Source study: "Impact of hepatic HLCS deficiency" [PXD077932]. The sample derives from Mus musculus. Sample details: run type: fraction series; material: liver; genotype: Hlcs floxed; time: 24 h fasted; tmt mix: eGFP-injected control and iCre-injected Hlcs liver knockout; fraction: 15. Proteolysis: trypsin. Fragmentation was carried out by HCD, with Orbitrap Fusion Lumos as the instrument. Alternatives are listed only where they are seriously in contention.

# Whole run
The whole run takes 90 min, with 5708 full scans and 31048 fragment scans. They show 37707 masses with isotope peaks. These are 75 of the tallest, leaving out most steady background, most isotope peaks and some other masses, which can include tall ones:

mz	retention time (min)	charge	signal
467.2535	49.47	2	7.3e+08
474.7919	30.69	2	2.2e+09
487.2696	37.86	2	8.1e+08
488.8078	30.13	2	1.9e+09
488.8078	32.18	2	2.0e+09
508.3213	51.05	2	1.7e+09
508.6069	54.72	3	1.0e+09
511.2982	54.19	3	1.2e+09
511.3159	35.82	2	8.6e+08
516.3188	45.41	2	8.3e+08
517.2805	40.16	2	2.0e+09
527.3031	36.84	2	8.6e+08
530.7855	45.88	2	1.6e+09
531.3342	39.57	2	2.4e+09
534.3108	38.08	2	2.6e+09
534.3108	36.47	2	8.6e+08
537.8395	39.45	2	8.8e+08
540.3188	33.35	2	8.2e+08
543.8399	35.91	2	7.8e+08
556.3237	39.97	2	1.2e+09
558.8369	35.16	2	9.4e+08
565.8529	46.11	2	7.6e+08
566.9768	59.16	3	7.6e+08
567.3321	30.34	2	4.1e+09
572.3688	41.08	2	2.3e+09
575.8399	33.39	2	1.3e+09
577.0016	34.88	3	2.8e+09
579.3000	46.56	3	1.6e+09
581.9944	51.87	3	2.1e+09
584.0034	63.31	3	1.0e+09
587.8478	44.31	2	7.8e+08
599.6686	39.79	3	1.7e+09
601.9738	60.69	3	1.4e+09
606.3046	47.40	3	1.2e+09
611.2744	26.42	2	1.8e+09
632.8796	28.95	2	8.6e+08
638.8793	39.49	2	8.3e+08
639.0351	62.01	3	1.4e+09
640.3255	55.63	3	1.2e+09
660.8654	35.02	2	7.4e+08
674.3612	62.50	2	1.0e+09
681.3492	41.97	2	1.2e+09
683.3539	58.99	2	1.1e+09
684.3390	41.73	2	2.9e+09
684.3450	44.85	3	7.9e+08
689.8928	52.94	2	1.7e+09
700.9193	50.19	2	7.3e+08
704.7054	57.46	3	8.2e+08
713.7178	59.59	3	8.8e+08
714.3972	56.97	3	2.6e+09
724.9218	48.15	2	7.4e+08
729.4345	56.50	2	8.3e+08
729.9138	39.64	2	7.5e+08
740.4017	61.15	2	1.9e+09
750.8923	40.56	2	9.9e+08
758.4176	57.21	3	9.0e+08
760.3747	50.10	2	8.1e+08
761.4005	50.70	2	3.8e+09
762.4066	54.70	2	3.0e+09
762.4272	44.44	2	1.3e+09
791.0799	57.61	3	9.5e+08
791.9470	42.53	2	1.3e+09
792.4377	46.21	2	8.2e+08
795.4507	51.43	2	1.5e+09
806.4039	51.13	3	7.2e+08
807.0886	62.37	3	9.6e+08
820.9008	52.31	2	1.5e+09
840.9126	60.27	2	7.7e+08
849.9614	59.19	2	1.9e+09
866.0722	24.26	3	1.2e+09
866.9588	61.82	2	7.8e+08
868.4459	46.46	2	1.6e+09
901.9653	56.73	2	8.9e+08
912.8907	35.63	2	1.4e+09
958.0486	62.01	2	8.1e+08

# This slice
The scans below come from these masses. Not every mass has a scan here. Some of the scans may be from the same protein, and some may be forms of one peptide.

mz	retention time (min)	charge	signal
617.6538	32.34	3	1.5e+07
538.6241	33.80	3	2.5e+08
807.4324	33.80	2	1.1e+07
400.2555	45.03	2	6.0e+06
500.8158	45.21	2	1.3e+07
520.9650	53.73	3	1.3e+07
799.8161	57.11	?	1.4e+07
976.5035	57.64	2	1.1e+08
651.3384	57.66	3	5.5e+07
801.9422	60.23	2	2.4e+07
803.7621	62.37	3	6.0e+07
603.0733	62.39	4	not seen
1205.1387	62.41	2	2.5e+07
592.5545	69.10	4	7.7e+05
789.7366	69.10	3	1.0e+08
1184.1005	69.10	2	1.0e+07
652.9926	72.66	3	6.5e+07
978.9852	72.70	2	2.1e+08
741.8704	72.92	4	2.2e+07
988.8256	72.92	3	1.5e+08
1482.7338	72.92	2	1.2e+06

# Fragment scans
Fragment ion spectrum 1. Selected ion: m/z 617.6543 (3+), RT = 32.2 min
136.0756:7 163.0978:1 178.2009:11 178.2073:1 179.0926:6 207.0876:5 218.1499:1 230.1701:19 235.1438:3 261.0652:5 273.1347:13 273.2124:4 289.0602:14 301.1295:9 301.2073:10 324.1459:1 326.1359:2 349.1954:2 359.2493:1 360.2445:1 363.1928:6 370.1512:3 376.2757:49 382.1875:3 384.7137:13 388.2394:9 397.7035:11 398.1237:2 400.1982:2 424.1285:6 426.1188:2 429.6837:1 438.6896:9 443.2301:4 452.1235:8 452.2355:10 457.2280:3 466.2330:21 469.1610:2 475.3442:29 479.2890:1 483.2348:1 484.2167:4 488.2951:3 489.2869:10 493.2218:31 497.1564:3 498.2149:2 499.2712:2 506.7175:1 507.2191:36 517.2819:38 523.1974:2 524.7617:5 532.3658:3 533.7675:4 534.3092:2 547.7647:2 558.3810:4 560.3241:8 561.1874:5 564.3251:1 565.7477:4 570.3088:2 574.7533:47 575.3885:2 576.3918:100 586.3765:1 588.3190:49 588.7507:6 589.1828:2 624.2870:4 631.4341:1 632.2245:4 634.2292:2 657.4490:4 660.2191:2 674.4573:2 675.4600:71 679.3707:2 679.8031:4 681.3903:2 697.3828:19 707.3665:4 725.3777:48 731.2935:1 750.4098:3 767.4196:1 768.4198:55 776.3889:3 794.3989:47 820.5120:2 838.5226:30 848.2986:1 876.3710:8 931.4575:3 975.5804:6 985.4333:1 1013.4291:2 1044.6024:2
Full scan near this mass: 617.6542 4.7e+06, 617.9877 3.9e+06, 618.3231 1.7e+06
Candidate sequences:
1. [TMT6plex]-ASEAHC[Trioxidation]HYVTVK[TMT6plex]	90%
Peak annotations: 376.2757 y1, 475.3442 y2, 576.3918 y3, 675.4600 y4, 838.5226 y5, 975.5804 y6, 488.2951 y6++, 301.2073 b1, 388.2394 b2, 517.2819 b3, 588.3190 b4, 725.3777 b5, 363.1928 b5++, 876.3710 b6, 438.6896 b6++, 1013.4291 b7, 507.2191 b7++, 588.7507 b8++, 359.2493 y1-NH3, 558.3810 y3-H2O, 657.4490 y4-H2O, 820.5120 y5-H2O, 479.2890 y6-H2O++, 499.2712 b3-H2O, 570.3088 b4-H2O, 707.3665 b5-H2O, 429.6837 b6-H2O++, 498.2149 b7-H2O++, 679.8031 b10-H2O++, 273.2124 a1, 360.2445 a2, 489.2869 a3, 560.3241 a4, 697.3828 a5, 985.4333 a7, 261.0652 int. HC[Trioxidation]-CO, 273.1347 int. HY-CO, 289.0602 int. HC[Trioxidation], 301.1295 int. HY, 400.1982 int. HYV, 426.1188 int. HC[Trioxidation]H, 452.1235 int. C[Trioxidation]HY, 497.1564 int. AHC[Trioxidation]H, 589.1828 int. HC[Trioxidation]HY, 136.0756 immonium Y, 230.1701 intact tag

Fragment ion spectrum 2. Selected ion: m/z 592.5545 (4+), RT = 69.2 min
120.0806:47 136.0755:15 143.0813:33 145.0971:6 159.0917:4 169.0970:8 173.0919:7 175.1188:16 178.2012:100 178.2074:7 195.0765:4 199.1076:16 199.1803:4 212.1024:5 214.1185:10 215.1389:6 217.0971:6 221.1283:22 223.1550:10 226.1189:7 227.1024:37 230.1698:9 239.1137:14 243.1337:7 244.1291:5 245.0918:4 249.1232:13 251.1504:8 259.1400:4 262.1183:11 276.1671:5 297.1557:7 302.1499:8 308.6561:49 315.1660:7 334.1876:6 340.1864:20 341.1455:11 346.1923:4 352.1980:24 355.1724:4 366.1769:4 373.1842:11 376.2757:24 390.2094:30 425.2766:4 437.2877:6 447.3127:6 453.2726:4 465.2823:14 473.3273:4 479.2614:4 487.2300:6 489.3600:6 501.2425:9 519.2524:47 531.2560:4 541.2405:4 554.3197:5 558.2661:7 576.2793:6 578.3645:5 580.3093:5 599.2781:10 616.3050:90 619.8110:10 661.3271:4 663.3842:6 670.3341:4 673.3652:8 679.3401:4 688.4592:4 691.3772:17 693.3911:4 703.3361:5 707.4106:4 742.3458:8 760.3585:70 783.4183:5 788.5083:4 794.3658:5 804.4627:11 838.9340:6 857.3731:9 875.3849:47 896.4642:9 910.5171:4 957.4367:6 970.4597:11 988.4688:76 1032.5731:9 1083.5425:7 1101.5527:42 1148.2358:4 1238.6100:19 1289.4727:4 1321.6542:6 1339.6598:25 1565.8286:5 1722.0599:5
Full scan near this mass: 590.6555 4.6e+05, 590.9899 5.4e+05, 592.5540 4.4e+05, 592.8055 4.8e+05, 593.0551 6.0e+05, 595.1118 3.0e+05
Candidate sequences:
1. AAATFNPELITHILDGSPENTR	99%
Peak annotations: 175.1188 y1, 276.1671 y2, 390.2094 y3, 519.2524 y4, 616.3050 y5, 308.6561 y5++, 703.3361 y6, 760.3585 y7, 875.3849 y8, 988.4688 y9, 1101.5527 y10, 1238.6100 y11, 619.8110 y11++, 1339.6598 y12, 670.3341 y12++, 1565.8286 y14, 783.4183 y14++, 896.4642 y16++, 143.0813 b2, 214.1185 b3, 315.1660 b4, 576.2793 b6, 259.1400 y2-NH3, 373.1842 y3-NH3, 501.2425 y4-H2O, 599.2781 y5-NH3, 742.3458 y7-H2O, 857.3731 y8-H2O, 970.4597 y9-H2O, 1083.5425 y10-H2O, 1321.6542 y12-H2O, 661.3271 y12-H2O++, 838.9340 y15-H2O++, 297.1557 b4-H2O, 558.2661 b6-H2O, 145.0971 int. AT-CO, 173.0919 int. AT, 199.1076 int. PE-CO, 212.1024 int. NP, 215.1389 int. IT, 221.1283 int. TF-CO, 223.1550 int. HI-CO, 226.1189 int. AAT-H2O, 227.1024 int. PE, 239.1137 int. TH, 243.1337 int. EL, 244.1291 int. AAT, 249.1232 int. TF, 251.1504 int. HI, 262.1183 int. FN, 334.1876 int. ITH-H2O, 340.1864 int. PEL, 341.1455 int. NPE, 352.1980 int. ITH, 453.2726 int. PELI, 465.2823 int. LITH, 479.2614 int. HILD, 554.3197 int. PELIT, 691.3772 int. PELITH, 120.0806 immonium F

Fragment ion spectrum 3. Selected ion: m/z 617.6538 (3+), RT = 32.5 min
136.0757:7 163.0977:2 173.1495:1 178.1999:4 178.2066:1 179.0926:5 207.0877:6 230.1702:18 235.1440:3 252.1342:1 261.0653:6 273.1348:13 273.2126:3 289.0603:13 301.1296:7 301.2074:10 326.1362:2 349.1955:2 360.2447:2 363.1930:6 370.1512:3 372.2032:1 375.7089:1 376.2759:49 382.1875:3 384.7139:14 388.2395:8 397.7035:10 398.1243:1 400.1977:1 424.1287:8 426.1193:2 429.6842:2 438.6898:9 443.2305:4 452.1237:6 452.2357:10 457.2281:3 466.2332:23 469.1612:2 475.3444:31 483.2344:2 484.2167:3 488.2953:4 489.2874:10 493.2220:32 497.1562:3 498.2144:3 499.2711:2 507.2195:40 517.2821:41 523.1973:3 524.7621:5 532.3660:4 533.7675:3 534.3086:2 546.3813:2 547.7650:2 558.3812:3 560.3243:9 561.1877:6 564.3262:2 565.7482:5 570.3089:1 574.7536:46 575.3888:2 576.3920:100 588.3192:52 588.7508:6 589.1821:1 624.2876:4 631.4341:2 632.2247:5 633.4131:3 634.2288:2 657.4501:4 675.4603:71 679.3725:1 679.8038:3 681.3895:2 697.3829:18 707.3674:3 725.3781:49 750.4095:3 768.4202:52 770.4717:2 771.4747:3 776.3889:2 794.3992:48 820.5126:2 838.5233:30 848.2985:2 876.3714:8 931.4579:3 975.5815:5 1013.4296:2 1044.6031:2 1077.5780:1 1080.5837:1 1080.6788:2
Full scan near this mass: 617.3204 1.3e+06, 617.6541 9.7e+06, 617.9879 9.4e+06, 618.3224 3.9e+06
Same precursor as scan 1 and at about the same time. Recurring here: that scan's b8++, y1, y2, y3, y4, y5, y6 and y6++.
Candidate sequences:
1. [TMT6plex]-ASEAHC[Trioxidation]HYVTVK[TMT6plex]	90%
Peak annotations: 376.2759 y1, 475.3444 y2, 576.3920 y3, 675.4603 y4, 838.5233 y5, 975.5815 y6, 488.2953 y6++, 301.2074 b1, 388.2395 b2, 517.2821 b3, 588.3192 b4, 725.3781 b5, 363.1930 b5++, 876.3714 b6, 438.6898 b6++, 1013.4296 b7, 507.2195 b7++, 588.7508 b8++, 558.3812 y3-H2O, 657.4501 y4-H2O, 820.5126 y5-H2O, 499.2711 b3-H2O, 570.3089 b4-H2O, 707.3674 b5-H2O, 429.6842 b6-H2O++, 498.2144 b7-H2O++, 679.8038 b10-H2O++, 273.2126 a1, 360.2447 a2, 489.2874 a3, 560.3243 a4, 697.3829 a5, 261.0653 int. HC[Trioxidation]-CO, 273.1348 int. HY-CO, 289.0603 int. HC[Trioxidation], 301.1296 int. HY, 400.1977 int. HYV, 426.1193 int. HC[Trioxidation]H, 452.1237 int. C[Trioxidation]HY, 497.1562 int. AHC[Trioxidation]H, 589.1821 int. HC[Trioxidation]HY, 136.0757 immonium Y, 230.1702 intact tag

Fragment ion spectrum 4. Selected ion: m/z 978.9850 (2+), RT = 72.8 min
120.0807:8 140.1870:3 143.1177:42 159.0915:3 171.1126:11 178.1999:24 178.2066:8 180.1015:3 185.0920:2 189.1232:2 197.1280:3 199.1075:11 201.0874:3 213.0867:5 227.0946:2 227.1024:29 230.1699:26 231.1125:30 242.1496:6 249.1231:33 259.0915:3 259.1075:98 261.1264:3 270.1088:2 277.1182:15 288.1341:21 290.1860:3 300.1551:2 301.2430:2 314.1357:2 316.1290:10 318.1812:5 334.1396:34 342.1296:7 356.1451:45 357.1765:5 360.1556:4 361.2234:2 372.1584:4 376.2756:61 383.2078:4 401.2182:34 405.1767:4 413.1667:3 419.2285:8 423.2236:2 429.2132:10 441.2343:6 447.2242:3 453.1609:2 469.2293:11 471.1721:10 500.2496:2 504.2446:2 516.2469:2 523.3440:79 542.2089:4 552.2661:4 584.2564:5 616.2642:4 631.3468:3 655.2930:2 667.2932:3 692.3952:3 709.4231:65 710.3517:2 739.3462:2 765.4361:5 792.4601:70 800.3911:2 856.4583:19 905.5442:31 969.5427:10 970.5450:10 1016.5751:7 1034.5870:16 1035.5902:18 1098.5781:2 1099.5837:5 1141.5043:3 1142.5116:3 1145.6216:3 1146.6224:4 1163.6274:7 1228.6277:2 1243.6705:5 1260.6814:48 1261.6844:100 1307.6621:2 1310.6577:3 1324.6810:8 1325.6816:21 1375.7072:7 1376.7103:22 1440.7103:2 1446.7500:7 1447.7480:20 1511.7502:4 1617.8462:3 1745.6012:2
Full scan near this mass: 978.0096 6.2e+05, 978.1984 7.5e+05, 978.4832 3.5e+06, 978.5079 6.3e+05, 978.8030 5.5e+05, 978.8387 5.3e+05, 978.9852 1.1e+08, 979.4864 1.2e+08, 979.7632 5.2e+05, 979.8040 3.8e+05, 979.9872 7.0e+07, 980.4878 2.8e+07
Candidate sequences:
1. EFGIADPEEIM[Oxidation]WFK[TMT6plex]	99%
Peak annotations: 376.2756 y1, 523.3440 y2, 709.4231 y3, 856.4583 y4, 969.5427 y5, 1098.5781 y6, 1324.6810 y8, 277.1182 b2, 334.1396 b3, 447.2242 b4, 692.3952 y3-NH3, 792.4601 y4-CH4SO, 905.5442 y5-CH4SO, 1034.5870 y6-CH4SO, 1163.6274 y7-CH4SO, 1260.6814 y8-CH4SO, 1307.6621 y8-NH3, 1375.7072 y9-CH4SO, 1446.7500 y10-CH4SO, 259.1075 b2-H2O, 316.1290 b3-H2O, 429.2132 b4-H2O, 500.2496 b5-H2O, 249.1231 a2, 419.2285 a4, 242.1496 int. GIA, 300.1551 int. IAD, 318.1812 int. FGI, 342.1296 int. DPE, 356.1451 int. PEE, 357.1765 int. GIAD, 413.1667 int. ADPE, 469.2293 int. PEEI, 471.1721 int. DPEE, 616.2642 int. PEEIM[Oxidation], 120.0807 immonium F, 159.0915 immonium W, 230.1699 intact tag, 970.5450 y5 13C, 1035.5902 y6-CH4SO 13C

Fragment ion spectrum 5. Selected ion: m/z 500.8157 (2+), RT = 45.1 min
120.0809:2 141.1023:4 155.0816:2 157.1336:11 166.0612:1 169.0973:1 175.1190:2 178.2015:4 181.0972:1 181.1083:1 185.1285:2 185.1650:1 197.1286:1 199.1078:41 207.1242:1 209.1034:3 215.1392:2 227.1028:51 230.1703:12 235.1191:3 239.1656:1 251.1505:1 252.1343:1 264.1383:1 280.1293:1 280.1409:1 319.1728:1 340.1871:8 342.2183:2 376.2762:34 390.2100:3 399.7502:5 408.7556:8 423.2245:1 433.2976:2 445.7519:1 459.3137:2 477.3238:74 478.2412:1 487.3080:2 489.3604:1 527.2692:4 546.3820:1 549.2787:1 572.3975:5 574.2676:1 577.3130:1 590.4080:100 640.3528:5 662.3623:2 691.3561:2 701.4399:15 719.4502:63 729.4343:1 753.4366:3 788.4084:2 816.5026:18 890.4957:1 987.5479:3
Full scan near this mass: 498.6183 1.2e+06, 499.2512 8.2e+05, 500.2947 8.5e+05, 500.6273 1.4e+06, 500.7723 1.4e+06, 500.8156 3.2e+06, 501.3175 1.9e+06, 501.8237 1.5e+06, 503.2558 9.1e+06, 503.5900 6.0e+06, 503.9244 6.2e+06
Candidate sequences:
1. AIPELTK[TMT6plex]	65%
2. ALPELTK[TMT6plex]	30%
Peak annotations under the best match: 376.2762 y1, 477.3238 y2, 590.4080 y3, 719.4502 y4, 816.5026 y5, 408.7556 y5++, 185.1285 b2, 459.3137 y2-H2O, 572.3975 y3-H2O, 701.4399 y4-H2O, 399.7502 y5-H2O++, 157.1336 a2, 197.1286 int. LT-H2O, 199.1078 int. PE-CO, 215.1392 int. LT, 227.1028 int. PE, 340.1871 int. IPE, 230.1703 intact tag

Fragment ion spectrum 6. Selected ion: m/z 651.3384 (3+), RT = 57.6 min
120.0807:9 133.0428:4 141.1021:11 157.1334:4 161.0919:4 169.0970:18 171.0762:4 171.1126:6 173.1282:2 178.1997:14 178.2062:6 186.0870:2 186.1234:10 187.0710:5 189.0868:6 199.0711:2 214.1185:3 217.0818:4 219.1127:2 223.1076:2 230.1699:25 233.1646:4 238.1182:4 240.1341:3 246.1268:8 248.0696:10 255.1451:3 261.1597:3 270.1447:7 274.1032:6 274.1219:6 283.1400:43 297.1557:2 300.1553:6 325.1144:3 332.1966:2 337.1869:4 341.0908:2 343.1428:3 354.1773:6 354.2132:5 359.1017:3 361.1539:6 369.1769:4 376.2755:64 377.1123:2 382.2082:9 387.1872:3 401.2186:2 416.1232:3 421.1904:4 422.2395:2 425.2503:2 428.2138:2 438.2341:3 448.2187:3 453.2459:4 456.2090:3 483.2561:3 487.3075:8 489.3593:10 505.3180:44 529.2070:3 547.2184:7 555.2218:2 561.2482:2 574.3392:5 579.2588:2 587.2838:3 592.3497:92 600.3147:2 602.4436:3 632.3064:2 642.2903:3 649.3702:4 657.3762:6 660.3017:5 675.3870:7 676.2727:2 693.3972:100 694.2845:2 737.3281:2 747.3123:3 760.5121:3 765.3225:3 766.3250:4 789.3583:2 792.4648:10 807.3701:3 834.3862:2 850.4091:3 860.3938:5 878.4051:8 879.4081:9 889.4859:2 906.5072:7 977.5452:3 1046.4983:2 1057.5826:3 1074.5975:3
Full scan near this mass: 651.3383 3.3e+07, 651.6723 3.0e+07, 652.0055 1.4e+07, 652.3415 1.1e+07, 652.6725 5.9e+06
Candidate sequences:
1. LGESC[Carbamidomethyl]IFAPANVTSEK[TMT6plex]	99%
Peak annotations: 376.2755 y1, 505.3180 y2, 592.3497 y3, 693.3972 y4, 792.4648 y5, 906.5072 y6, 977.5452 y7, 1074.5975 y8, 171.1126 b2, 300.1553 b3, 387.1872 b4, 547.2184 b5, 660.3017 b6, 807.3701 b7, 878.4051 b8, 1046.4983 b10, 487.3075 y2-H2O, 574.3392 y3-H2O, 675.3870 y4-H2O, 889.4859 y6-NH3, 369.1769 b4-H2O, 529.2070 b5-H2O, 642.2903 b6-H2O, 789.3583 b7-H2O, 860.3938 b8-H2O, 632.3064 a6, 850.4091 a8, 141.1021 int. AP-CO, 161.0919 int. TS-CO, 169.0970 int. AP, 171.0762 int. TS-H2O, 186.0870 int. AN, 186.1234 int. NV-CO, 187.0710 int. GE, 189.0868 int. TS, 199.0711 int. ES-H2O, 214.1185 int. NV, 217.0818 int. ES, 219.1127 int. FA, 233.1646 int. IF-CO, 240.1341 int. APA, 246.1268 int. C[Carbamidomethyl]I-CO, 248.0696 int. SC[Carbamidomethyl], 261.1597 int. IF, 274.1032 int. GES, 274.1219 int. C[Carbamidomethyl]I, 283.1400 int. PAN, 332.1966 int. IFA, 343.1428 int. SC[Carbamidomethyl]I-H2O, 354.1773 int. APAN, 359.1017 int. ESC[Carbamidomethyl]-H2O, 361.1539 int. SC[Carbamidomethyl]I, 377.1123 int. ESC[Carbamidomethyl], 382.2082 int. PANV, 421.1904 int. C[Carbamidomethyl]IF, 483.2561 int. PANVT, 120.0807 immonium F, 133.0428 immonium C(cam), 230.1699 intact tag

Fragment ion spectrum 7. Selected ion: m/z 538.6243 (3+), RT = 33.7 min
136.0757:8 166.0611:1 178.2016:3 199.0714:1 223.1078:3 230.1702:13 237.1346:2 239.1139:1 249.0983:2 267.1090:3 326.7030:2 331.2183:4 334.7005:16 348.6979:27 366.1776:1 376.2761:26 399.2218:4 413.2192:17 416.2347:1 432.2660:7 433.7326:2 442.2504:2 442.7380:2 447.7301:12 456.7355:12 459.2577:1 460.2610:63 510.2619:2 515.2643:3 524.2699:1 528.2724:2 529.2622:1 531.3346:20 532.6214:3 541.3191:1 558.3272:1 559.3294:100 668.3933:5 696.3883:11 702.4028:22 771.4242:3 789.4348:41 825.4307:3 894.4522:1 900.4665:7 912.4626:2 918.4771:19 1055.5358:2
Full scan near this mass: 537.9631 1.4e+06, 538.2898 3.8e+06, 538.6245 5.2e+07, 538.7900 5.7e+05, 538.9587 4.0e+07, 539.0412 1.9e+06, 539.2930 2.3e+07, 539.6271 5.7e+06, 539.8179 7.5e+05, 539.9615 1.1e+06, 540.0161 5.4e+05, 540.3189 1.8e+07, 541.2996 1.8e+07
Candidate sequences:
1. [TMT6plex]-TEVHESYYK[TMT6plex]	99%
Peak annotations: 376.2761 y1, 702.4028 y3, 789.4348 y4, 918.4771 y5, 1055.5358 y6, 528.2724 y6++, 331.2183 b1, 460.2610 b2, 559.3294 b3, 696.3883 b4, 348.6979 b4++, 825.4307 b5, 413.2192 b5++, 912.4626 b6, 456.7355 b6++, 771.4242 y4-H2O, 900.4665 y5-H2O, 442.2504 b2-H2O, 541.3191 b3-H2O, 894.4522 b6-H2O, 447.7301 b6-H2O++, 529.2622 b7-H2O++, 432.2660 a2, 531.3346 a3, 668.3933 a4, 532.6214 precursor-H2O+++, 237.1346 int. VH, 239.1139 int. HE-CO, 249.0983 int. HE-H2O, 267.1090 int. HE, 366.1776 int. EVH, 136.0757 immonium Y, 230.1702 intact tag

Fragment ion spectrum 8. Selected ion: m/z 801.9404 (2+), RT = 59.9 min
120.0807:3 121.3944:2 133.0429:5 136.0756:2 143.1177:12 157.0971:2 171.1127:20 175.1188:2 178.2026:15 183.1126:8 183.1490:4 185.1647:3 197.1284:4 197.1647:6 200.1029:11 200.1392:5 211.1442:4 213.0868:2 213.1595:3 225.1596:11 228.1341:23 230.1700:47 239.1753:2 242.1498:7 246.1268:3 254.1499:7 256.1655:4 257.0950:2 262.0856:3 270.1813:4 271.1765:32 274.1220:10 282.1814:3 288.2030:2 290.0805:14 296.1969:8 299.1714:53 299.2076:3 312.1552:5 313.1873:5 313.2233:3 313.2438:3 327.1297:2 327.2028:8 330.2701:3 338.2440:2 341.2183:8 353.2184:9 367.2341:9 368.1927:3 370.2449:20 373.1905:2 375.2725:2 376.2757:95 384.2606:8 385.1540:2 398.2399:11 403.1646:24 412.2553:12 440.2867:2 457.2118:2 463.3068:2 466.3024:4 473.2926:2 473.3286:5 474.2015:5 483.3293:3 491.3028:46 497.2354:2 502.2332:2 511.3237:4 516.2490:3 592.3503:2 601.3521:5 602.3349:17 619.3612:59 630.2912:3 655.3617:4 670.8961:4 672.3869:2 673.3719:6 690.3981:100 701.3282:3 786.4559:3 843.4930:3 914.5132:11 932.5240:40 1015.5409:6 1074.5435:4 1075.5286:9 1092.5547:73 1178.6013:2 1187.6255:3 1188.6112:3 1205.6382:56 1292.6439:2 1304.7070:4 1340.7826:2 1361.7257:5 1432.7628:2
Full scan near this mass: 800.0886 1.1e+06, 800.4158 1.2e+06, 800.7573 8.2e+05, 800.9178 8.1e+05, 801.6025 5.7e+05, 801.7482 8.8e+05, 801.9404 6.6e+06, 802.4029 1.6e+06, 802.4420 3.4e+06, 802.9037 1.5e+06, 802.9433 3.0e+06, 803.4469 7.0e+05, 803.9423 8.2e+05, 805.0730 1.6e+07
Candidate sequences:
1. VAAGVLC[Carbamidomethyl]ELAQDK[TMT6plex]	99%
Peak annotations: 376.2757 y1, 491.3028 y2, 619.3612 y3, 690.3981 y4, 932.5240 y6, 1092.5547 y7, 1205.6382 y8, 1304.7070 y9, 1361.7257 y10, 1432.7628 y11, 171.1127 b2, 242.1498 b3, 299.1714 b4, 398.2399 b5, 511.3237 b6, 473.2926 y2-H2O, 601.3521 y3-H2O, 602.3349 y3-NH3, 672.3869 y4-H2O, 673.3719 y4-NH3, 786.4559 y5-NH3, 914.5132 y6-H2O, 1074.5435 y7-H2O, 1075.5286 y7-NH3, 1187.6255 y8-H2O, 1188.6112 y8-NH3, 143.1177 a2, 271.1765 a4, 370.2449 a5, 483.3293 a6, 157.0971 int. GV, 185.1647 int. VL-CO, 200.1029 int. AQ, 213.1595 int. VL, 228.1341 int. AGV, 246.1268 int. LC[Carbamidomethyl]-CO, 262.0856 int. C[Carbamidomethyl]E-CO, 270.1813 int. GVL, 274.1220 int. LC[Carbamidomethyl], 290.0805 int. C[Carbamidomethyl]E, 313.1873 int. LAQ, 341.2183 int. AGVL, 373.1905 int. VLC[Carbamidomethyl], 385.1540 int. LC[Carbamidomethyl]E-H2O, 403.1646 int. LC[Carbamidomethyl]E, 474.2015 int. C[Carbamidomethyl]ELA, 502.2332 int. VLC[Carbamidomethyl]E, 516.2490 int. LC[Carbamidomethyl]EL, 133.0429 immonium C(cam), 230.1700 intact tag

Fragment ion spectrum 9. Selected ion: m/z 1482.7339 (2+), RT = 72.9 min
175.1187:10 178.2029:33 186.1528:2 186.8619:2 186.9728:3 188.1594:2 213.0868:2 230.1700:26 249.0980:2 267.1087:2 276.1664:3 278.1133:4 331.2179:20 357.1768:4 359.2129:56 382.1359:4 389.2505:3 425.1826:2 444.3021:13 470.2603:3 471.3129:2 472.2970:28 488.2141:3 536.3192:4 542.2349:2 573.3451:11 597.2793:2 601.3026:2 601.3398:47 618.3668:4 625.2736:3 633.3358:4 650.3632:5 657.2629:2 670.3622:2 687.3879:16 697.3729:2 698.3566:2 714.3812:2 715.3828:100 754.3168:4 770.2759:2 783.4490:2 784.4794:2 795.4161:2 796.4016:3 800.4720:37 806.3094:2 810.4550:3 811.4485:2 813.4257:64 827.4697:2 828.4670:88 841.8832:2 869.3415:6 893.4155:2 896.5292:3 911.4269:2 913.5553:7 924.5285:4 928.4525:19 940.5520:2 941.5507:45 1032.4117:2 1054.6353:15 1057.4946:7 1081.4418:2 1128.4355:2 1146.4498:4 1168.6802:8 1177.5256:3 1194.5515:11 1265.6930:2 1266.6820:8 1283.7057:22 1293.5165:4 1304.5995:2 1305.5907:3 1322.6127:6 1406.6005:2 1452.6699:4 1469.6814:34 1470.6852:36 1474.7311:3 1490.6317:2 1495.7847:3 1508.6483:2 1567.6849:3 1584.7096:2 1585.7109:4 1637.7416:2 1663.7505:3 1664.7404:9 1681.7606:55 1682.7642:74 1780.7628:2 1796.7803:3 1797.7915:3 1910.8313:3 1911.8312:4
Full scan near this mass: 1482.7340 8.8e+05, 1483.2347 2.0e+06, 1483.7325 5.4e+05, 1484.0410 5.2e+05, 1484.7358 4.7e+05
Candidate sequences:
1. [TMT6plex]-EIENLILNDPDFQHEDYNFLTR	99%
Peak annotations: 175.1187 y1, 276.1664 y2, 389.2505 y3, 536.3192 y4, 650.3632 y5, 813.4257 y6, 928.4525 y7, 1057.4946 y8, 1194.5515 y9, 1322.6127 y10, 1469.6814 y11, 1584.7096 y12, 1681.7606 y13, 1796.7803 y14, 1910.8313 y15, 359.2129 b1, 472.2970 b2, 601.3398 b3, 715.3828 b4, 828.4670 b5, 941.5507 b6, 1054.6353 b7, 1168.6802 b8, 1283.7057 b9, 1495.7847 b11, 633.3358 y5-NH3, 795.4161 y6-H2O, 796.4016 y6-NH3, 911.4269 y7-NH3, 1177.5256 y9-NH3, 1304.5995 y10-H2O, 1305.5907 y10-NH3, 1567.6849 y12-NH3, 1663.7505 y13-H2O, 1664.7404 y13-NH3, 697.3729 b4-H2O, 698.3566 b4-NH3, 810.4550 b5-H2O, 924.5285 b6-NH3, 1265.6930 b9-H2O, 1266.6820 b9-NH3, 331.2179 a1, 444.3021 a2, 573.3451 a3, 687.3879 a4, 800.4720 a5, 913.5553 a6, 213.0868 int. DP, 249.0980 int. HE-H2O, 267.1087 int. HE, 278.1133 int. YN, 357.1768 int. IEN, 382.1359 int. HED, 425.1826 int. YNF, 470.2603 int. IENL, 488.2141 int. PDFQ, 542.2349 int. FQHE, 625.2736 int. PDFQH, 754.3168 int. PDFQHE, 230.1700 intact tag, 1470.6852 y11 13C, 1682.7642 y13 13C, 1797.7915 y14 13C, 1911.8312 y15 13C

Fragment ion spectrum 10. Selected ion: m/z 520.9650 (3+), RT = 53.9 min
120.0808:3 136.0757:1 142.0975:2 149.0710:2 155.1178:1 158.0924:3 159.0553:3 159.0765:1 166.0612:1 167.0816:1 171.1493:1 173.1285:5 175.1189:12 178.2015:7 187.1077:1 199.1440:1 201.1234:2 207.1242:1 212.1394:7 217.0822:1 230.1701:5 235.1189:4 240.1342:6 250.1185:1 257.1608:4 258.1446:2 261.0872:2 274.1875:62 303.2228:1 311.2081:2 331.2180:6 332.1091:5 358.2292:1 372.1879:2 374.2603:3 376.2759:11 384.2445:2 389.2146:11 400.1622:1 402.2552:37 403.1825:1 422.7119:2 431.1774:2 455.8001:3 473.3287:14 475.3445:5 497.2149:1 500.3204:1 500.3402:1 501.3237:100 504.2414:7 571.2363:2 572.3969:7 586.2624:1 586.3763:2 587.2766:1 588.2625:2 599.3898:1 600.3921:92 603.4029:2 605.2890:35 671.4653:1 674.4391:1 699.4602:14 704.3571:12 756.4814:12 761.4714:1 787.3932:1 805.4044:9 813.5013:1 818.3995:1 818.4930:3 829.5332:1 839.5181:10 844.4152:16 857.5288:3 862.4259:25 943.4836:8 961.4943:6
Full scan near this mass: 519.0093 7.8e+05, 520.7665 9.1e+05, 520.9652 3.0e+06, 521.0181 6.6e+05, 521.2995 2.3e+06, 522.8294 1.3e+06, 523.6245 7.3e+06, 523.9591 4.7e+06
Candidate sequences:
1. [TMT6plex]-TAVVVGTVTDDVR	99%
Peak annotations: 175.1189 y1, 274.1875 y2, 389.2146 y3, 504.2414 y4, 605.2890 y5, 704.3571 y6, 805.4044 y7, 862.4259 y8, 961.4943 y9, 331.2180 b1, 402.2552 b2, 501.3237 b3, 600.3921 b4, 699.4602 b5, 756.4814 b6, 857.5288 b7, 158.0924 y1-NH3, 257.1608 y2-NH3, 372.1879 y3-NH3, 587.2766 y5-H2O, 588.2625 y5-NH3, 787.3932 y7-H2O, 844.4152 y8-H2O, 422.7119 y8-H2O++, 943.4836 y9-H2O, 384.2445 b2-H2O, 839.5181 b7-H2O, 303.2228 a1, 374.2603 a2, 473.3287 a3, 572.3969 a4, 671.4653 a5, 829.5332 a7, 159.0765 int. GT, 171.1493 int. VV-CO, 173.1285 int. TV-CO, 199.1440 int. VV, 201.1234 int. TV, 217.0822 int. TD, 240.1342 int. VGT-H2O, 258.1446 int. VGT, 332.1091 int. TDD, 431.1774 int. VTDD, 230.1701 intact tag

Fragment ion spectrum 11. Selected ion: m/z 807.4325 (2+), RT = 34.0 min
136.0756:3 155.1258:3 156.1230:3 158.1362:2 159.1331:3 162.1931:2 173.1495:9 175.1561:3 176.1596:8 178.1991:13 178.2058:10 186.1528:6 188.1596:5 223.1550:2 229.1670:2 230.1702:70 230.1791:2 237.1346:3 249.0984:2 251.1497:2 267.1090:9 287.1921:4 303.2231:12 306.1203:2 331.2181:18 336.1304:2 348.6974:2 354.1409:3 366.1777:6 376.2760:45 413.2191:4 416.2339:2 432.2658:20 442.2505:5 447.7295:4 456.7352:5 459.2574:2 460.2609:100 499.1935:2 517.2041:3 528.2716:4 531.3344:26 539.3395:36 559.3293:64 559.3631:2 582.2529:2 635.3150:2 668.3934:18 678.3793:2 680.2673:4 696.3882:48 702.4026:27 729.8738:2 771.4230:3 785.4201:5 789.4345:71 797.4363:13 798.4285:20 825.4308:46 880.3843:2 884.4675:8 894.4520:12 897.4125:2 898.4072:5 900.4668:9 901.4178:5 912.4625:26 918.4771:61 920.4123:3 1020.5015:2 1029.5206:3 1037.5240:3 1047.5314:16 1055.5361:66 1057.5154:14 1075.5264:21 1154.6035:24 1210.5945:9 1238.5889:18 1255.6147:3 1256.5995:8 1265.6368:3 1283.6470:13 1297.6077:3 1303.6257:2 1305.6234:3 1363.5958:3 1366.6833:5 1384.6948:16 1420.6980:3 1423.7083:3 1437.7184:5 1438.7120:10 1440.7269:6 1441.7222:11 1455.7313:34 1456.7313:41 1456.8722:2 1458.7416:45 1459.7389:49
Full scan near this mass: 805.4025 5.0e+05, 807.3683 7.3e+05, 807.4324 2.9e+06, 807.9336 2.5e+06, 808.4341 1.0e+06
Same neutral mass as scan 7, at another charge and at about the same time. The peaks in common include that scan's b6, b6++, y1, y3, y4, y5, y6 and y6++.
Candidate sequences:
1. [TMT6plex]-TEVHESYYK[TMT6plex]	99%
Peak annotations: 376.2760 y1, 539.3395 y2, 702.4026 y3, 789.4345 y4, 918.4771 y5, 1055.5361 y6, 528.2716 y6++, 1154.6035 y7, 1283.6470 y8, 331.2181 b1, 460.2609 b2, 559.3293 b3, 696.3882 b4, 348.6974 b4++, 825.4308 b5, 413.2191 b5++, 912.4625 b6, 456.7352 b6++, 1075.5264 b7, 1238.5889 b8, 771.4230 y4-H2O, 900.4668 y5-H2O, 1037.5240 y6-H2O, 1265.6368 y8-H2O, 442.2505 b2-H2O, 678.3793 b4-H2O, 894.4520 b6-H2O, 447.7295 b6-H2O++, 1057.5154 b7-H2O, 303.2231 a1, 432.2658 a2, 531.3344 a3, 668.3934 a4, 797.4363 a5, 884.4675 a6, 1047.5314 a7, 1210.5945 a8, 798.4285 precursor-H2O++, 237.1346 int. VH, 249.0984 int. HE-H2O, 267.1090 int. HE, 336.1304 int. HES-H2O, 354.1409 int. HES, 366.1777 int. EVH, 517.2041 int. HESY, 136.0756 immonium Y, 230.1702 intact tag

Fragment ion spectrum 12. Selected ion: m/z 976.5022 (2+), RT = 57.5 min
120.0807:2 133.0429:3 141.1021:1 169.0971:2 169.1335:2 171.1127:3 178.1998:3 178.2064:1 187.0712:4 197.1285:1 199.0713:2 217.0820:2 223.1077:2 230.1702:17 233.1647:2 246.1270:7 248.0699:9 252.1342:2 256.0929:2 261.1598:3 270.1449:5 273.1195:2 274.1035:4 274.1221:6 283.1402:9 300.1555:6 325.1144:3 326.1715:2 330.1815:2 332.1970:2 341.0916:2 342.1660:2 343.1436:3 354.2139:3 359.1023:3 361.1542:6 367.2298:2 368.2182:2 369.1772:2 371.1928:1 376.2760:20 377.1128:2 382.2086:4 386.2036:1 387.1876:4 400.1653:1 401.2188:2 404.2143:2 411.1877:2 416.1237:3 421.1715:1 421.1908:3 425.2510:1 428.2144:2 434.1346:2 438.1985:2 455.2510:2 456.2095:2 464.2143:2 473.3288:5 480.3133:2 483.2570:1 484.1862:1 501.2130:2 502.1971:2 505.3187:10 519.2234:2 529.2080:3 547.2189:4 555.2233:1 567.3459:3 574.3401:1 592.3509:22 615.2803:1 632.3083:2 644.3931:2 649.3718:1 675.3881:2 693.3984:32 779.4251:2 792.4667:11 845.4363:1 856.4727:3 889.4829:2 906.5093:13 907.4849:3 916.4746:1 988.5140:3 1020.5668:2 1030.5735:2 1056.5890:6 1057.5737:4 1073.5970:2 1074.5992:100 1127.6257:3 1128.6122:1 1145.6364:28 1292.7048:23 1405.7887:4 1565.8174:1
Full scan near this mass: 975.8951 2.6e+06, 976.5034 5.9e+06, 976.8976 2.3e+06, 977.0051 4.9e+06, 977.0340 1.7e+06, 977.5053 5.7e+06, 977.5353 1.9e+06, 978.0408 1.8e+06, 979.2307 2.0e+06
The same neutral mass as scan 6, in a different charge state and at about the same time. Recurring here: that scan's b5, y1, y2, y3, y4, y5, y6 and y8.
Candidate sequences:
1. LGESC[Carbamidomethyl]IFAPANVTSEK[TMT6plex]	99%
Peak annotations: 376.2760 y1, 505.3187 y2, 592.3509 y3, 693.3984 y4, 792.4667 y5, 906.5093 y6, 1074.5992 y8, 1145.6364 y9, 1292.7048 y10, 1405.7887 y11, 1565.8174 y12, 171.1127 b2, 300.1555 b3, 387.1876 b4, 547.2189 b5, 574.3401 y3-H2O, 675.3881 y4-H2O, 889.4829 y6-NH3, 1056.5890 y8-H2O, 1057.5737 y8-NH3, 1127.6257 y9-H2O, 1128.6122 y9-NH3, 369.1772 b4-H2O, 529.2080 b5-H2O, 519.2234 a5, 141.1021 int. AP-CO, 169.0971 int. AP, 187.0712 int. GE, 199.0713 int. ES-H2O, 217.0820 int. ES, 233.1647 int. IF-CO, 246.1270 int. C[Carbamidomethyl]I-CO, 248.0699 int. SC[Carbamidomethyl], 256.0929 int. GES-H2O, 261.1598 int. IF, 274.1035 int. GES, 274.1221 int. C[Carbamidomethyl]I, 283.1402 int. PAN, 332.1970 int. IFA, 343.1436 int. SC[Carbamidomethyl]I-H2O, 359.1023 int. ESC[Carbamidomethyl]-H2O, 361.1542 int. SC[Carbamidomethyl]I, 377.1128 int. ESC[Carbamidomethyl], 382.2086 int. PANV, 386.2036 int. ANVT, 421.1908 int. C[Carbamidomethyl]IF, 434.1346 int. GESC[Carbamidomethyl], 483.2570 int. PANVT, 120.0807 immonium F, 133.0429 immonium C(cam), 230.1702 intact tag

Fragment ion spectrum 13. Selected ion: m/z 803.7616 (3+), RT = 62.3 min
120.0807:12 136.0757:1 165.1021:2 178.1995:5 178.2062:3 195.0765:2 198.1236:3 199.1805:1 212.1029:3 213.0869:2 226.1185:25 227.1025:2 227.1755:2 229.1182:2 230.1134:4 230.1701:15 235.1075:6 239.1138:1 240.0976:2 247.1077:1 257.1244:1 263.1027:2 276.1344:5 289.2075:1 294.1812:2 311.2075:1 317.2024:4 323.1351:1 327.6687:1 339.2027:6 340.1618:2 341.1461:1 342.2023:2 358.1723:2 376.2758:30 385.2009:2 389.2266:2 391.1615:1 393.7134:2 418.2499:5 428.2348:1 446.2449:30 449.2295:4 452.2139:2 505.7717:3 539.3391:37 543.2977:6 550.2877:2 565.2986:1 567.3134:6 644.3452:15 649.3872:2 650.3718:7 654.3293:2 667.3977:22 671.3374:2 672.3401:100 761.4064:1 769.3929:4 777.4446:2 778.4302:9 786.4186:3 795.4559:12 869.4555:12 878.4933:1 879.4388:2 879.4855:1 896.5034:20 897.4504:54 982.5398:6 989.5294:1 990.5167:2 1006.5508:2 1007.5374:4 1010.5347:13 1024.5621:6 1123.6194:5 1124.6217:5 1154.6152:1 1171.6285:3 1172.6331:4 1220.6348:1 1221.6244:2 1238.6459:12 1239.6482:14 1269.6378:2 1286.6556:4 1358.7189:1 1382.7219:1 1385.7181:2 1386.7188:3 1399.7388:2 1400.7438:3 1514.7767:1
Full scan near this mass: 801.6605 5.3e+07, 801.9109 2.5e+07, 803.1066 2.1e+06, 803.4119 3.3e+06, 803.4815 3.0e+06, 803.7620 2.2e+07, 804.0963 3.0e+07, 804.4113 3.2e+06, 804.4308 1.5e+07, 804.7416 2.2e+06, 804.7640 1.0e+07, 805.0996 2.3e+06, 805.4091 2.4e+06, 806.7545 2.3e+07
Candidate sequences:
1. [TMT6plex]-SEPEPQILDFQTQQYK[TMT6plex]	99%
Peak annotations: 376.2758 y1, 539.3391 y2, 667.3977 y3, 795.4559 y4, 896.5034 y5, 1024.5621 y6, 1171.6285 y7, 1286.6556 y8, 1399.7388 y9, 317.2024 b1, 446.2449 b2, 543.2977 b3, 672.3401 b4, 769.3929 b5, 897.4504 b6, 1010.5347 b7, 1123.6194 b8, 1238.6459 b9, 1385.7181 b10, 649.3872 y3-H2O, 650.3718 y3-NH3, 777.4446 y4-H2O, 778.4302 y4-NH3, 878.4933 y5-H2O, 879.4855 y5-NH3, 1006.5508 y6-H2O, 1007.5374 y6-NH3, 1269.6378 y8-NH3, 1382.7219 y9-NH3, 428.2348 b2-H2O, 654.3293 b4-H2O, 879.4388 b6-H2O, 1220.6348 b9-H2O, 1221.6244 b9-NH3, 289.2075 a1, 418.2499 a2, 644.3452 a4, 869.4555 a6, 982.5398 a7, 198.1236 int. PQ-CO, 199.1805 int. IL-CO, 212.1029 int. QT-H2O, 226.1185 int. PQ, 227.1025 int. EP, 227.1755 int. IL, 229.1182 int. LD, 230.1134 int. QT, 235.1075 int. DF-CO, 257.1244 int. QQ, 263.1027 int. DF, 276.1344 int. FQ, 339.2027 int. PQI, 340.1618 int. QTQ-H2O, 342.2023 int. ILD, 358.1723 int. QTQ, 391.1615 int. DFQ, 452.2139 int. PEPQ, 565.2986 int. PEPQI, 567.3134 int. PQILD, 120.0807 immonium F, 136.0757 immonium Y, 230.1701 intact tag, 1124.6217 b8 13C, 1172.6331 y7 13C, 1239.6482 b9 13C, 1386.7188 b10 13C, 1400.7438 y9 13C

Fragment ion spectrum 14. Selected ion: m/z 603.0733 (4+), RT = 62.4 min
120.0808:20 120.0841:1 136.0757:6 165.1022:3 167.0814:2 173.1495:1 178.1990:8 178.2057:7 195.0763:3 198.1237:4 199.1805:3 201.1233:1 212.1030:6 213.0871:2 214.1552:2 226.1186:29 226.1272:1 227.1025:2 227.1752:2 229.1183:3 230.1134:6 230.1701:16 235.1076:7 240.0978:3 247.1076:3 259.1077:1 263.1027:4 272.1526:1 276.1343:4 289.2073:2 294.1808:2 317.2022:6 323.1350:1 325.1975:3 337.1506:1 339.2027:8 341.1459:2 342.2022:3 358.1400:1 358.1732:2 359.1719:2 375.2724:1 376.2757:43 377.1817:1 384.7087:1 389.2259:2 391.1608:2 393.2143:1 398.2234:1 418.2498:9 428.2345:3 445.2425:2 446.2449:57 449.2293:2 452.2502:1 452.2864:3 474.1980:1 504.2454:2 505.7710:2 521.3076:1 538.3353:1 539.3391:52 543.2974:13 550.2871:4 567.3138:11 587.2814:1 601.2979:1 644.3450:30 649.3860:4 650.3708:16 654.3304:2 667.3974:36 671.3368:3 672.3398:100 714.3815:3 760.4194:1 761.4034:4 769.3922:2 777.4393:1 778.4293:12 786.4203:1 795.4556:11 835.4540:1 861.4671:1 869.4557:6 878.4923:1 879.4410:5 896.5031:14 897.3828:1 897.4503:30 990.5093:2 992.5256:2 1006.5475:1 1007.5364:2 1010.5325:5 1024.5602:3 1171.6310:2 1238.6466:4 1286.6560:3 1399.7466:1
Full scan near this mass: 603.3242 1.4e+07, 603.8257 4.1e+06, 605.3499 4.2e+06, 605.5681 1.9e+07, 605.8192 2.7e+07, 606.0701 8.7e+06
The same neutral mass as scan 13, at another charge and at about the same time. The peaks in common include that scan's y2, y3, y4, y5, y6, y7, y8 and y9.
Candidate sequences:
1. [TMT6plex]-SEPEPQILDFQTQQYK[TMT6plex]	99%
Peak annotations: 376.2757 y1, 539.3391 y2, 667.3974 y3, 795.4556 y4, 896.5031 y5, 1024.5602 y6, 1171.6310 y7, 1286.6560 y8, 1399.7466 y9, 317.2022 b1, 446.2449 b2, 543.2974 b3, 672.3398 b4, 769.3922 b5, 897.4503 b6, 1010.5325 b7, 1238.6466 b9, 649.3860 y3-H2O, 650.3708 y3-NH3, 778.4293 y4-NH3, 878.4923 y5-H2O, 1006.5475 y6-H2O, 1007.5364 y6-NH3, 428.2345 b2-H2O, 654.3304 b4-H2O, 879.4410 b6-H2O, 992.5256 b7-H2O, 289.2073 a1, 418.2498 a2, 644.3450 a4, 869.4557 a6, 198.1237 int. PQ-CO, 199.1805 int. IL-CO, 201.1233 int. LD-CO, 212.1030 int. QT-H2O, 226.1186 int. PQ, 227.1025 int. EP, 227.1752 int. IL, 229.1183 int. LD, 230.1134 int. QT, 235.1076 int. DF-CO, 263.1027 int. DF, 276.1343 int. FQ, 339.2027 int. PQI, 342.2022 int. ILD, 358.1732 int. QTQ, 359.1719 int. FQT-H2O, 377.1817 int. FQT, 391.1608 int. DFQ, 452.2864 int. PQIL, 504.2454 int. LDFQ, 567.3138 int. PQILD, 714.3815 int. PQILDF, 120.0808 immonium F, 136.0757 immonium Y, 230.1701 intact tag

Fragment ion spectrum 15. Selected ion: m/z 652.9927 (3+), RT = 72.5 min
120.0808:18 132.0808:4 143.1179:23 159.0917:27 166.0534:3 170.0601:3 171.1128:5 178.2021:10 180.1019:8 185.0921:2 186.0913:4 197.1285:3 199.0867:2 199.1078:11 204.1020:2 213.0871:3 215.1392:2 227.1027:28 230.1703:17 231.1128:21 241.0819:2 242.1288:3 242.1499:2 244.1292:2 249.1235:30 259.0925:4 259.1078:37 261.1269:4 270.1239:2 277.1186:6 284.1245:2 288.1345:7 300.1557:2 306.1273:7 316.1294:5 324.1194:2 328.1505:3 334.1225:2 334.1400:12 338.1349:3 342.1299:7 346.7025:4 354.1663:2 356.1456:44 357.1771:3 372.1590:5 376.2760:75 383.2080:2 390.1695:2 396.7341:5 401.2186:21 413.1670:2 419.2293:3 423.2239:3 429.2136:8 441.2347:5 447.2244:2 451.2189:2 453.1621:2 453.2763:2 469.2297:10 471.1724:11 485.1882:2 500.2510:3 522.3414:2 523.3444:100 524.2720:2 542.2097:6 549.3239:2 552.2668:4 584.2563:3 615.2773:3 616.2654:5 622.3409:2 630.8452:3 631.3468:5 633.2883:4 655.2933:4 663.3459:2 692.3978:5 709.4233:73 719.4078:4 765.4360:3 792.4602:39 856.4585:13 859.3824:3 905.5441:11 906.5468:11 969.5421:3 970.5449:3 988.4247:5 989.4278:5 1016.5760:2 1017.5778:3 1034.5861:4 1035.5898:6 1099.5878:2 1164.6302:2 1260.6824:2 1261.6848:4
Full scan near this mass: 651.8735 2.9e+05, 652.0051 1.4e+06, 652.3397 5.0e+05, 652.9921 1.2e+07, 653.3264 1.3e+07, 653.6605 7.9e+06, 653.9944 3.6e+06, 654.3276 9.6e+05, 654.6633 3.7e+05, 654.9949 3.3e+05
The same neutral mass as scan 4, at another charge and at about the same time. The peaks in common include that scan's b2, b3, b4, y1, y2, y3, y4 and y5.
Candidate sequences:
1. EFGIADPEEIM[Oxidation]WFK[TMT6plex]	99%
Peak annotations: 376.2760 y1, 523.3444 y2, 709.4233 y3, 856.4585 y4, 969.5421 y5, 277.1186 b2, 334.1400 b3, 447.2244 b4, 633.2883 b6, 859.3824 b8, 988.4247 b9, 692.3978 y3-NH3, 346.7025 y3-NH3++, 792.4602 y4-CH4SO, 905.5441 y5-CH4SO, 1034.5861 y6-CH4SO, 1260.6824 y8-CH4SO, 259.1078 b2-H2O, 316.1294 b3-H2O, 429.2136 b4-H2O, 500.2510 b5-H2O, 615.2773 b6-H2O, 249.1235 a2, 419.2293 a4, 143.1179 int. GI-CO, 171.1128 int. GI, 185.0921 int. DP-CO, 199.1078 int. PE-CO, 213.0871 int. DP, 227.1027 int. PE, 241.0819 int. EE-H2O, 242.1499 int. GIA, 259.0925 int. EE, 261.1269 int. IM[Oxidation], 284.1245 int. ADP, 300.1557 int. IAD, 306.1273 int. M[Oxidation]W-CO, 324.1194 int. DPE-H2O, 334.1225 int. M[Oxidation]W, 338.1349 int. PEE-H2O, 342.1299 int. DPE, 356.1456 int. PEE, 357.1771 int. GIAD, 372.1590 int. EIM[Oxidation]-H2O, 390.1695 int. EIM[Oxidation], 413.1670 int. ADPE, 469.2297 int. PEEI, 471.1724 int. DPEE, 616.2654 int. PEEIM[Oxidation], 120.0808 immonium F, 159.0917 immonium W, 230.1703 intact tag, 906.5468 y5-CH4SO 13C, 970.5449 y5 13C, 989.4278 b9 13C, 1035.5898 y6-CH4SO 13C

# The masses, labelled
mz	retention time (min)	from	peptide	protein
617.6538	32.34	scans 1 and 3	[TMT6plex]-ASEAHC[Trioxidation]HYVTVK[TMT6plex]	Acox1
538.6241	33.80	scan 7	[TMT6plex]-TEVHESYYK[TMT6plex]	Acox1
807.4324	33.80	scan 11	[TMT6plex]-TEVHESYYK[TMT6plex]	Acox1
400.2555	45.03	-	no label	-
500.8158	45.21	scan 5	AIPELTK[TMT6plex] (I or L uncertain)	Ctnnb1 (or a close relative)
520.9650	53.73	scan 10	[TMT6plex]-TAVVVGTVTDDVR	Rpl18
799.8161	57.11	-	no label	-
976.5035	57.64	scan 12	LGESC[Carbamidomethyl]IFAPANVTSEK[TMT6plex]	Hsd17b10
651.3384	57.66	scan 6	LGESC[Carbamidomethyl]IFAPANVTSEK[TMT6plex]	Hsd17b10
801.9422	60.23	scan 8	VAAGVLC[Carbamidomethyl]ELAQDK[TMT6plex]	Ctnnb1 (or a close relative)
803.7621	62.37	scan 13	[TMT6plex]-SEPEPQILDFQTQQYK[TMT6plex]	Acox1
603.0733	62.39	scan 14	[TMT6plex]-SEPEPQILDFQTQQYK[TMT6plex]	Acox1
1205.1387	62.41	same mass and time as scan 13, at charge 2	[TMT6plex]-SEPEPQILDFQTQQYK[TMT6plex]	Acox1
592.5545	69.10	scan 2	AAATFNPELITHILDGSPENTR	Acox1
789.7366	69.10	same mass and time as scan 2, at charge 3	AAATFNPELITHILDGSPENTR	Acox1
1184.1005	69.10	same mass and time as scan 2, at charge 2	AAATFNPELITHILDGSPENTR	Acox1
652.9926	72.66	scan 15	EFGIADPEEIM[Oxidation]WFK[TMT6plex]	Acox1
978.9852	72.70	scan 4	EFGIADPEEIM[Oxidation]WFK[TMT6plex]	Acox1
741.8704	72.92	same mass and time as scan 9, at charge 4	[TMT6plex]-EIENLILNDPDFQHEDYNFLTR	Acox1
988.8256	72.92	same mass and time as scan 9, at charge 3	[TMT6plex]-EIENLILNDPDFQHEDYNFLTR	Acox1
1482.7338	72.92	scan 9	[TMT6plex]-EIENLILNDPDFQHEDYNFLTR	Acox1

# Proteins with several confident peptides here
- Scans 1, 2, 3, 4, 7, 9, 11, 13, 14 and 15: 6 peptides of Peroxisomal acyl-coenzyme A oxidase 1 (Acox1, Q9R0H0). These scans cover residues 10-31, 35-56, 76-89, 315-330, 526-537 and 644-652 of its 661 residues.
- Scans 5 and 8: 2 peptides of Catenin beta-1 (Ctnnb1, Q02248). These scans cover residues 152-158 and 613-625 of its 781 residues. Each could also come from a close relative.